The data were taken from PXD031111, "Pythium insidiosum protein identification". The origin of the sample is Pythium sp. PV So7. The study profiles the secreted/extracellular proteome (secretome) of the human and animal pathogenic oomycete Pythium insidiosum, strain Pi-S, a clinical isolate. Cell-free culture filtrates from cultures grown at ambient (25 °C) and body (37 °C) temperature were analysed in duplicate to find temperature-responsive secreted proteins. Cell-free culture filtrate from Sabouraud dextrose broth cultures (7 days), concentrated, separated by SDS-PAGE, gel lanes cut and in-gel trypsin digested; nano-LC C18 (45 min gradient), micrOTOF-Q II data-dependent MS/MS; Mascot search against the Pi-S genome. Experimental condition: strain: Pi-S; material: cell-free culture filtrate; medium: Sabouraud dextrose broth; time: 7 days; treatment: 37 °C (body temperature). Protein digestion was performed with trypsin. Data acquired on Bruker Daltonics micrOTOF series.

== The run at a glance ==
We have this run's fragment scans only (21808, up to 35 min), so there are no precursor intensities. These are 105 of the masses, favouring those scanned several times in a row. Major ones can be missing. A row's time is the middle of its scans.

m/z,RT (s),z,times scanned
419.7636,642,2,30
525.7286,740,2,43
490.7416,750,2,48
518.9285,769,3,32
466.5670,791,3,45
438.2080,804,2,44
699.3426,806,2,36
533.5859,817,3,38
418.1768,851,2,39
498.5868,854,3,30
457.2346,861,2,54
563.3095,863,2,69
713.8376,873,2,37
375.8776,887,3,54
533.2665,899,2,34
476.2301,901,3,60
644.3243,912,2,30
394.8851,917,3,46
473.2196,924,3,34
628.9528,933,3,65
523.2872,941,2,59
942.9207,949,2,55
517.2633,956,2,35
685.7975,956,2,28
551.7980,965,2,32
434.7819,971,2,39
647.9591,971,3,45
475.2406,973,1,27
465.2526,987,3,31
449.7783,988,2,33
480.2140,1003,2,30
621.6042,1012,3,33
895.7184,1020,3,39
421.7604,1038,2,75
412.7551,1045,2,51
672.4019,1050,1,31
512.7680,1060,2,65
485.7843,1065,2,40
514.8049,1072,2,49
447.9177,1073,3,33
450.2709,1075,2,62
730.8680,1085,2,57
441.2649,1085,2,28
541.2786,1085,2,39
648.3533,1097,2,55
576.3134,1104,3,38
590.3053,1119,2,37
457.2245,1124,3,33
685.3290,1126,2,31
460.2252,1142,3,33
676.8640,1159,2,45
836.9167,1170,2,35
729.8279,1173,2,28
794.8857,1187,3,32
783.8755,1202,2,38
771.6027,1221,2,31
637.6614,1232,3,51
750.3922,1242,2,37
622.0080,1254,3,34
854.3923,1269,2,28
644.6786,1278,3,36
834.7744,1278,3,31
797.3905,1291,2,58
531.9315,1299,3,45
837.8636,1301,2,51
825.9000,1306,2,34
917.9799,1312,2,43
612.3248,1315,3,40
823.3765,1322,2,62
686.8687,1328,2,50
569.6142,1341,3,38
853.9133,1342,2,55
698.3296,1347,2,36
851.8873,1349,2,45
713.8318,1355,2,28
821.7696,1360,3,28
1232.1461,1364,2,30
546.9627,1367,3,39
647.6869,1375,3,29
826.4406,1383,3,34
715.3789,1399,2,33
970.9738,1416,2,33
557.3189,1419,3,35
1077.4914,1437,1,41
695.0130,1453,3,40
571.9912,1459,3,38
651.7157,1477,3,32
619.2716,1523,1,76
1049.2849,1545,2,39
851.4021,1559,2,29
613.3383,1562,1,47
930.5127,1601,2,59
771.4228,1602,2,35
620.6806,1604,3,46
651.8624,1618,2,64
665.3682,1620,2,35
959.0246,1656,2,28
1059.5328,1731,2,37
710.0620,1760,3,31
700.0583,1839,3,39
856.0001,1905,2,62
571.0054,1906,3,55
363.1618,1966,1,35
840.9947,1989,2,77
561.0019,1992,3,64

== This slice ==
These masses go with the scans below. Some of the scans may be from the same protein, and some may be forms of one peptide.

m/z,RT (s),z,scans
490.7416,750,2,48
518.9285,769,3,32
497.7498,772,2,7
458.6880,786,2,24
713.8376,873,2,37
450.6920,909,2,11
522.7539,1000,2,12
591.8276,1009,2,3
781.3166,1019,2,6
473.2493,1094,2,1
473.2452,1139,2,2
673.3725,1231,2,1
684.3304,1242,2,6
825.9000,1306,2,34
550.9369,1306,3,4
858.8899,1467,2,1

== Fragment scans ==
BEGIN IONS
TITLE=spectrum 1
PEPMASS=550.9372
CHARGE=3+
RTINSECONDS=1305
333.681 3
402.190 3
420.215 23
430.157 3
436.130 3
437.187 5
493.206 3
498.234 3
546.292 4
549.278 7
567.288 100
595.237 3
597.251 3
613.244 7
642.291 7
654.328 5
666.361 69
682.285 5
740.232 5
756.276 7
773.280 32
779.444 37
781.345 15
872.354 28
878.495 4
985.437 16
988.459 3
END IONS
Top hit: (cam)-ATNPGDC(cam)VLVFGSTR, 70% / something unlisted, 30%
Source protein: a variant or close relative of Elicitin (P43SY_010667, A0AAD5LRH5, Pythium insidiosum), if the peptide is right
Matched peaks: 333.681: y_6 2+; 420.215: y_4; 498.234: b_5; 549.278: y_5-H2O; 567.288: y_5; 595.237: b_6-H2O; 642.291: PGDC(cam)VL internal; 654.328: y_12 2+; 666.361: y_6; 756.276: b_7-NH3; 773.280: b_7; 779.444: y_7; 872.354: b_8; 878.495: y_8; 985.437: b_9

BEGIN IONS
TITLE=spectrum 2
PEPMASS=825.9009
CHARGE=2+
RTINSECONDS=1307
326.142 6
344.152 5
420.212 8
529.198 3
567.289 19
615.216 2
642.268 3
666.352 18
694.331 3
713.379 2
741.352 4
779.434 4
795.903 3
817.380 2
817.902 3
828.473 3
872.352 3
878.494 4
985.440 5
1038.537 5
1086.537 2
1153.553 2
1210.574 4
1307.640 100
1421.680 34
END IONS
Top hit: (cam)-ATNPGDC(cam)VLVFGSTR, 70% / something unlisted, 30%
Source protein: a variant or close relative of Elicitin (P43SY_010667, A0AAD5LRH5, Pythium insidiosum), if the peptide is right
Matched peaks: 326.142: b_3-H2O; 344.152: b_3; 420.212: y_4; 567.289: y_5; 666.352: y_6; 779.434: y_7; 817.380: precursor-NH3 2+; 872.352: b_8; 878.494: y_8; 985.440: b_9; 1038.537: y_9; 1153.553: y_10; 1210.574: y_11; 1307.640: y_12; 1421.680: y_13

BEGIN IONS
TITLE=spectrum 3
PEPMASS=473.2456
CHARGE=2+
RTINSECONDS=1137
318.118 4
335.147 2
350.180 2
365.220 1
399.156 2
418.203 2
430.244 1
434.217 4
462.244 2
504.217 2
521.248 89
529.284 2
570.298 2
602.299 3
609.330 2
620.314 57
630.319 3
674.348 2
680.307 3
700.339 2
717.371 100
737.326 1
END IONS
Top hit: DLPVSVC(cam)R, 99%
Source protein: Carbohydrate-binding protein (P43SY_008408, A0AAD5QAK1, Pythium insidiosum)
Matched peaks: 318.118: y_2-NH3; 335.147: y_2; 350.180: y_6-H2O 2+; 434.217: y_3; 504.217: y_4-NH3; 521.248: y_4; 602.299: y_5-H2O; 620.314: y_5; 700.339: y_6-NH3; 717.371: y_6

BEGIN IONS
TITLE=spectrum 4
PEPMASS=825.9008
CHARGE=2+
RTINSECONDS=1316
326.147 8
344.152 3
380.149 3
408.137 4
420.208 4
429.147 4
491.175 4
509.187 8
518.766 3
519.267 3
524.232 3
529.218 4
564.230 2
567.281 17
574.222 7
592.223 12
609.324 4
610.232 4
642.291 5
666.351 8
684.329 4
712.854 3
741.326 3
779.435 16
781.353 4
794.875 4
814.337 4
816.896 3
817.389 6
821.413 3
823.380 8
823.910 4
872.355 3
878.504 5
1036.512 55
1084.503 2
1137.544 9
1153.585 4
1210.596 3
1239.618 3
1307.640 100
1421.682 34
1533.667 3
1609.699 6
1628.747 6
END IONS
Top hit: (cam)-ATNPGDC(cam)VLVFGDTK, 70% / something unlisted, 30%
Source protein: Elicitin (P43SY_010667, A0AAD5LRH5, Pythium insidiosum), if the peptide is right
Matched peaks: 326.147: b_3-H2O; 420.208: y_4; 567.281: y_5; 666.351: y_6; 779.435: y_7; 816.896: precursor-H2O 2+; 817.389: precursor-NH3 2+; 872.355: b_8; 878.504: y_8; 1210.596: y_11; 1307.640: y_12; 1421.682: y_13

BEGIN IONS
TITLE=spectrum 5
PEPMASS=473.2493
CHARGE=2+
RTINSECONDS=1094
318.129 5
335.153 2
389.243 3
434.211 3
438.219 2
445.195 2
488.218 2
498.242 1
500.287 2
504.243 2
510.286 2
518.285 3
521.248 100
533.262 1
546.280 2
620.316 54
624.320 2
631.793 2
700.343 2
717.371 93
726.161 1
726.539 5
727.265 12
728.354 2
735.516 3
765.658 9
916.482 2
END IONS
The same precursor as scan 3. Shared peaks include that scan's y_2, y_3, y_4, y_5 and y_6.
Top hit: DLPVSVC(cam)R, 99%
Source protein: Carbohydrate-binding protein (P43SY_008408, A0AAD5QAK1, Pythium insidiosum)
Matched peaks: 318.129: y_2-NH3; 335.153: y_2; 434.211: y_3; 521.248: y_4; 620.316: y_5; 700.343: y_6-NH3; 717.371: y_6

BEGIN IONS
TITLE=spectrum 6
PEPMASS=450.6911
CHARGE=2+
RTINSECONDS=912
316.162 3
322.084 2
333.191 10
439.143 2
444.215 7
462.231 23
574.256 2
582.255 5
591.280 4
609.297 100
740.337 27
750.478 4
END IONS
Top hit: C(cam)MFESAR, 99%
Source protein: Kazal-like domain-containing protein (P43SY_011392, A0AAD5LZL2, Pythium insidiosum)
Matched peaks: 316.162: y_3-NH3; 333.191: y_3; 439.143: b_3; 444.215: y_4-H2O; 462.231: y_4; 591.280: y_5-H2O; 609.297: y_5; 740.337: y_6

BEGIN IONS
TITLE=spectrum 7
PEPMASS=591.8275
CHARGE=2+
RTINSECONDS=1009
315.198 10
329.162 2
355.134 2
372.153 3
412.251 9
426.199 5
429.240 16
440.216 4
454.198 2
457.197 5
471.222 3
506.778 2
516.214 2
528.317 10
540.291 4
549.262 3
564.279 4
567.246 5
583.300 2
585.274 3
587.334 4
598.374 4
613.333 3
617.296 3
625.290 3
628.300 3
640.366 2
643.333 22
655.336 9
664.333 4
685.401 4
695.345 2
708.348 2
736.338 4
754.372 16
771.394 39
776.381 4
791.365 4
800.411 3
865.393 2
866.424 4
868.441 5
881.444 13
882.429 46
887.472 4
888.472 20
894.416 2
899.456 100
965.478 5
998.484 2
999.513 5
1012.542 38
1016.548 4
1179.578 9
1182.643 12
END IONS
Top hit: (cam)-LLQQDVNPAK, 85% / something unlisted, 15%
Source protein: Elicitin-like protein (P43SY_008739, A0AAD5Q5R9, Pythium insidiosum)
Matched peaks: 315.198: y_3; 412.251: b_3; 429.240: y_4; 457.197: QDVN internal; 506.778: y_9 2+; 528.317: y_5; 583.300: precursor-NH3 2+; 643.333: y_6; 655.336: b_5; 754.372: y_7-NH3; 771.394: y_7; 868.441: b_7; 881.444: y_8-H2O; 882.429: y_8-NH3; 899.456: y_8; 1012.542: y_9; 1182.643: precursor

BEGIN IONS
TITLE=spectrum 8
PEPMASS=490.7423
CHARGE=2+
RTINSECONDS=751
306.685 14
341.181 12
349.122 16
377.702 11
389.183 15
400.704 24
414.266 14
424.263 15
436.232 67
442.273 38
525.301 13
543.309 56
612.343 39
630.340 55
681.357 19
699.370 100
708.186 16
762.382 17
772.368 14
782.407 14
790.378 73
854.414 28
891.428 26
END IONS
Top hit: KIAETSC(cam)TA, 50% / KLAETSC(cam)TA, 50%
Source protein: Elicitin (P43SY_010667, A0AAD5LRH5, Pythium insidiosum)
Matched peaks for the first candidate: 424.263: b_4-H2O; 442.273: b_4; 525.301: b_5-H2O; 543.309: b_5; 612.343: b_6-H2O; 630.340: b_6; 762.382: a_7; 772.368: b_7-H2O; 790.378: b_7; 891.428: b_8

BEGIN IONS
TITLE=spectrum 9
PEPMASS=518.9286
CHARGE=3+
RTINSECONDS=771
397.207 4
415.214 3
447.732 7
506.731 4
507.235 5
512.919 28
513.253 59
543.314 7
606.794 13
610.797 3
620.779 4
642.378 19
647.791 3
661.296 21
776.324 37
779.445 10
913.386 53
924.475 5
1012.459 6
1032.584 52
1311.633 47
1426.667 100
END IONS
Top hit: no confident match

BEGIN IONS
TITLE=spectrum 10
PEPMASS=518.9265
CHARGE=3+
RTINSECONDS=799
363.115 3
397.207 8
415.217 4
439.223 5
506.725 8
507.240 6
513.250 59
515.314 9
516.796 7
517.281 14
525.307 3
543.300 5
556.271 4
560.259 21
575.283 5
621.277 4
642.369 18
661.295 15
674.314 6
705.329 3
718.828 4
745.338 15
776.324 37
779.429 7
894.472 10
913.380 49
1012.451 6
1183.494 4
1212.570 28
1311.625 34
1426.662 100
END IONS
Top hit: no confident match

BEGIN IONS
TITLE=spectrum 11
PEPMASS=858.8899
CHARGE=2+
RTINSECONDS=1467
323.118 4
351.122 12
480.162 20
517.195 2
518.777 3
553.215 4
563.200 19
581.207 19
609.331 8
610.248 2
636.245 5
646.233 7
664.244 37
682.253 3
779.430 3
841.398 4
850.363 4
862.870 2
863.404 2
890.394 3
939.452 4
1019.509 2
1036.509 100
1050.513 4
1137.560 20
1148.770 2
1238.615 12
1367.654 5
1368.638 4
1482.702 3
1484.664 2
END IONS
Top hit: AYDETTPC(cam)GLGEYLK, 99%
Source protein: Elicitin (P43SY_010667, A0AAD5LRH5, Pythium insidiosum)
Matched peaks: 609.331: y_5; 779.430: y_7; 850.363: precursor-NH3 2+; 939.452: y_8; 1036.509: y_9; 1137.560: y_10; 1238.615: y_11; 1367.654: y_12; 1482.702: y_13

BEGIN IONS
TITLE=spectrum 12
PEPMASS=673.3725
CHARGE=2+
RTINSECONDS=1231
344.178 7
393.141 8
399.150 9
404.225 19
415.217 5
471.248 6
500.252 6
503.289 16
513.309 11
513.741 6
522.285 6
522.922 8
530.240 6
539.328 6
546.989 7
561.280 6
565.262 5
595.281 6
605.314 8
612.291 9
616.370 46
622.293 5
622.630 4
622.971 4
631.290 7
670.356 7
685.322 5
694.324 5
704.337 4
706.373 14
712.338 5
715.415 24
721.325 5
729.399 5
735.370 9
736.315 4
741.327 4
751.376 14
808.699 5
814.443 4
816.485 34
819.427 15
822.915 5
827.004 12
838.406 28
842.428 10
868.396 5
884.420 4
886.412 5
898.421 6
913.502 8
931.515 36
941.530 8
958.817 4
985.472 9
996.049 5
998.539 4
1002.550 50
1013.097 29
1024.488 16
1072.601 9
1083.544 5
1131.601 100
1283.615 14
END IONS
Top hit: TIEADTVLVATGR, 99%
Source protein: Dihydrolipoyl dehydrogenase (P43SY_008754, A0AAD5Q4D6, Pythium insidiosum)
Matched peaks: 344.178: b_3; 404.225: y_4; 415.217: b_4; 503.289: y_5; 530.240: b_5; 616.370: y_6; 631.290: b_6; 712.338: b_7-H2O; 816.485: y_8; 913.502: y_9-H2O; 931.515: y_9; 1002.550: y_10; 1131.601: y_11

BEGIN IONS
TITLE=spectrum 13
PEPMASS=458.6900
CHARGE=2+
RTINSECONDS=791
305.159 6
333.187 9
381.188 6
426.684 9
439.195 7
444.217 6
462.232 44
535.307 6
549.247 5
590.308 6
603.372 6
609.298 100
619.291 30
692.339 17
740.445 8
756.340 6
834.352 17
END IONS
Against scan 6, this peptide measures about 16.00 Da heavier. Shared peaks include scan 6's y_3, y_4 and y_5. Moved by the same mass: scan 6's y_6 to 756.340.
Top hit: C(cam)M(ox)FESAR, 99%
Source protein: Kazal-like domain-containing protein (P43SY_011392, A0AAD5LZL2, Pythium insidiosum)
Matched peaks: 333.187: y_3; 426.684: precursor-CH4SO 2+; 444.217: y_4-H2O; 462.232: y_4; 609.298: y_5; 692.339: y_6-CH4SO; 756.340: y_6

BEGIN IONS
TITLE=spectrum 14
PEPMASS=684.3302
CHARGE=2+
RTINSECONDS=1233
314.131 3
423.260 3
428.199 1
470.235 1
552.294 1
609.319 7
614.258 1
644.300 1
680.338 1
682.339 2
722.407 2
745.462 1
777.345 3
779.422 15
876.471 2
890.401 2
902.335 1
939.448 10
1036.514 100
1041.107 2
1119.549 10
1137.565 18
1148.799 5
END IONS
Against scan 11, the neutral mass is about 349.12 Da lighter. Shared peaks include that scan's y_5, y_7, y_8, y_9 and y_10.
Top hit: ETTPC(cam)GLGEYLK, 99%
Source protein: Elicitin (P43SY_010667, A0AAD5LRH5, Pythium insidiosum)
Matched peaks: 314.131: b_3-H2O; 423.260: y_3; 428.199: PC(cam)GL internal; 470.235: y_8 2+; 552.294: y_4; 609.319: y_5; 614.258: PC(cam)GLGE internal; 722.407: y_6; 779.422: y_7; 939.448: y_8; 1036.514: y_9; 1119.549: y_10-H2O; 1137.565: y_10

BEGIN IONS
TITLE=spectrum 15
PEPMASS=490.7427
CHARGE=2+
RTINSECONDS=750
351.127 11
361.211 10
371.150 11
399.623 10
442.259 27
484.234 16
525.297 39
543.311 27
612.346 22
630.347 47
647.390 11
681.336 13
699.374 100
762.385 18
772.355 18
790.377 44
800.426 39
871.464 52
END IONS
Top hit: KIAETSC(cam)TA, 50% / KLAETSC(cam)TA, 50%
Source protein: Elicitin (P43SY_010667, A0AAD5LRH5, Pythium insidiosum)
Matched peaks for the first candidate: 351.127: y_3; 442.259: b_4; 525.297: b_5-H2O; 543.311: b_5; 612.346: b_6-H2O; 630.347: b_6; 772.355: b_7-H2O; 790.377: b_7

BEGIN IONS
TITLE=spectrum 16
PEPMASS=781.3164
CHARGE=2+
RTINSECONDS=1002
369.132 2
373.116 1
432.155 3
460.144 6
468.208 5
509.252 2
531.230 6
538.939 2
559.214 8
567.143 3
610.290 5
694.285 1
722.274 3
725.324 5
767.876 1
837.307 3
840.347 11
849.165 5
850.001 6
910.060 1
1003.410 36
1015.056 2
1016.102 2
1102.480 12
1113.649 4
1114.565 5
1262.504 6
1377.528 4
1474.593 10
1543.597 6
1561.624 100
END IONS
Top hit: SPDC(cam)VYDDTNYGR, 99%
Source protein: Elicitin-like protein (P43SY_008739, A0AAD5Q5R9, Pythium insidiosum)
Matched peaks: 373.116: PDC(cam) internal; 432.155: a_4; 460.144: b_4; 509.252: y_4; 559.214: b_5; 610.290: y_5; 694.285: a_6; 722.274: b_6; 725.324: y_6; 837.307: b_7; 840.347: y_7; 1003.410: y_8; 1102.480: y_9; 1262.504: y_10; 1377.528: y_11; 1474.593: y_12; 1561.624: precursor

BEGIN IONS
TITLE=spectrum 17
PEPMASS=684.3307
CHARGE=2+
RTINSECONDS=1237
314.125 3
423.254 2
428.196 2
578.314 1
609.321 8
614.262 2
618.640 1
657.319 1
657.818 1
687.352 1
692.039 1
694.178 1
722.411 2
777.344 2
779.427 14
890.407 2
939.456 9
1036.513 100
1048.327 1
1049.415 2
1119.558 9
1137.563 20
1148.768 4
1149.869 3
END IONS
Same precursor as scan 14 and at about the same time. Shared peaks include scan 14's y_3, y_5, y_6, y_7, y_8, y_9 and y_10.
Top hit: ETTPC(cam)GLGEYLK, 99%
Source protein: Elicitin (P43SY_010667, A0AAD5LRH5, Pythium insidiosum)
Matched peaks: 423.254: y_3; 428.196: PC(cam)GL internal; 609.321: y_5; 614.262: PC(cam)GLGE internal; 722.411: y_6; 779.427: y_7; 939.456: y_8; 1036.513: y_9; 1119.558: y_10-H2O; 1137.563: y_10

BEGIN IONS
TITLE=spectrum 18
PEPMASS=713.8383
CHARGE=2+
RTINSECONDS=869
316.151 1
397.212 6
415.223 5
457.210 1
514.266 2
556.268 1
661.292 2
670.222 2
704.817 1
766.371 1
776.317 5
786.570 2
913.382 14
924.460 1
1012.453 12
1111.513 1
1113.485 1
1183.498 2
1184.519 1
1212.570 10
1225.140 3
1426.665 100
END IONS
Top hit: no peptide assigned

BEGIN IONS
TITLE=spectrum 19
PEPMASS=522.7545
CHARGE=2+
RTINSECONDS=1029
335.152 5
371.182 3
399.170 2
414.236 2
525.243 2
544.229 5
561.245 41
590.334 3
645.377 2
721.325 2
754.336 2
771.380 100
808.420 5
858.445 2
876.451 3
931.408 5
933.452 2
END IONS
Top hit: LC(cam)PIPEC(cam)R, 99%
Source protein: Elicitin-like protein (P43SY_008739, A0AAD5Q5R9, Pythium insidiosum)
Matched peaks: 335.152: y_2; 371.182: b_3; 544.229: y_4-NH3; 561.245: y_4; 771.380: y_6; 931.408: y_7

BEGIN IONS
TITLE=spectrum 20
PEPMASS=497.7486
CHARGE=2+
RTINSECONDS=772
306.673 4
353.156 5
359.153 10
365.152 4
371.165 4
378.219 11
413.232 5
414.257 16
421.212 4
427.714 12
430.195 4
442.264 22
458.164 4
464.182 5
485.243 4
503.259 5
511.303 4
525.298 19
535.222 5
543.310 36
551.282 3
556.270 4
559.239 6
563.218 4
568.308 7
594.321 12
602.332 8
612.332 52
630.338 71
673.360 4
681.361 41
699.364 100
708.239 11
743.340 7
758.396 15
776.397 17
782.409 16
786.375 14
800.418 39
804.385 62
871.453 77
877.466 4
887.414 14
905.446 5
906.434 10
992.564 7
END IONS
Top hit: KIAETSC(pam)TA, 65% / KLAETSC(pam)TA, 20%
Source protein: Elicitin (P43SY_010667, A0AAD5LRH5, Pythium insidiosum)
Matched peaks for the first candidate: 306.673: b_6-H2O 2+; 365.152: y_3; 442.264: b_4; 464.182: TSC(pam)T internal; 525.298: b_5-H2O; 535.222: y_5-H2O; 543.310: b_5; 612.332: b_6-H2O; 630.338: b_6; 776.397: a_7; 786.375: b_7-H2O; 804.385: b_7; 887.414: b_8-H2O; 905.446: b_8

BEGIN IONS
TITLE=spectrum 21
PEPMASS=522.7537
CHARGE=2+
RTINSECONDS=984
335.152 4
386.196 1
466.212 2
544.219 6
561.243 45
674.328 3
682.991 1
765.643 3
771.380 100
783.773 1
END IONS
The same precursor as scan 19. Recurring here: scan 19's y_2, y_4 and y_6.
Top hit: LC(cam)PIPEC(cam)R, 99%
Source protein: Elicitin-like protein (P43SY_008739, A0AAD5Q5R9, Pythium insidiosum)
Matched peaks: 335.152: y_2; 386.196: y_6 2+; 466.212: y_7 2+; 544.219: y_4-NH3; 561.243: y_4; 674.328: y_5; 771.380: y_6

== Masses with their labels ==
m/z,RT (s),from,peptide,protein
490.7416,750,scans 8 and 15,KIAETSC(cam)TA (I or L uncertain),Elicitin (A0AAD5LRH5)
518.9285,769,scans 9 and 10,not assigned,-
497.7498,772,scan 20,KIAETSC(pam)TA (I or L uncertain),Elicitin (A0AAD5LRH5)
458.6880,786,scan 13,C(cam)M(ox)FESAR,Kazal-like domain-containing protein (A0AAD5LZL2)
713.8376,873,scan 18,not assigned,-
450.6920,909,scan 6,C(cam)MFESAR,Kazal-like domain-containing protein (A0AAD5LZL2)
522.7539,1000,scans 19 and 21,LC(cam)PIPEC(cam)R,Elicitin-like protein (A0AAD5Q5R9)
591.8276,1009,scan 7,(cam)-LLQQDVNPAK,Elicitin-like protein (A0AAD5Q5R9)
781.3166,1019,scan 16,SPDC(cam)VYDDTNYGR,Elicitin-like protein (A0AAD5Q5R9)
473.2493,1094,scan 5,DLPVSVC(cam)R,Carbohydrate-binding protein (A0AAD5QAK1)
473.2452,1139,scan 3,DLPVSVC(cam)R,Carbohydrate-binding protein (A0AAD5QAK1)
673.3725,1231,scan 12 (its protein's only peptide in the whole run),TIEADTVLVATGR,Dihydrolipoyl dehydrogenase (A0AAD5Q4D6) (rests on one peptide)
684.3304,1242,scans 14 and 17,ETTPC(cam)GLGEYLK,Elicitin (A0AAD5LRH5)
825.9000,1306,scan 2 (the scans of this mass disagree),(cam)-ATNPGDC(cam)VLVFGSTR (uncertain),"a variant or close relative of Elicitin (A0AAD5LRH5), if the peptide is right"
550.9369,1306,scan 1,(cam)-ATNPGDC(cam)VLVFGSTR (uncertain),"a variant or close relative of Elicitin (A0AAD5LRH5), if the peptide is right"
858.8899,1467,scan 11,AYDETTPC(cam)GLGEYLK,Elicitin (A0AAD5LRH5)

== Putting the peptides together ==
- Scans 7, 16, 19 and 21: 3 peptides of Elicitin-like protein (P43SY_008739, A0AAD5Q5R9, Pythium insidiosum). These scans cover residues 43-52, 70-77 and 87-99 of its 228 residues.
- Scans 8, 11, 14, 15, 17 and 20: 3 peptides of Elicitin (P43SY_010667, A0AAD5LRH5, Pythium insidiosum). These scans cover residues 20-34 and 104-112 of its 112 residues. Scans 1, 2 and 4 may belong here too.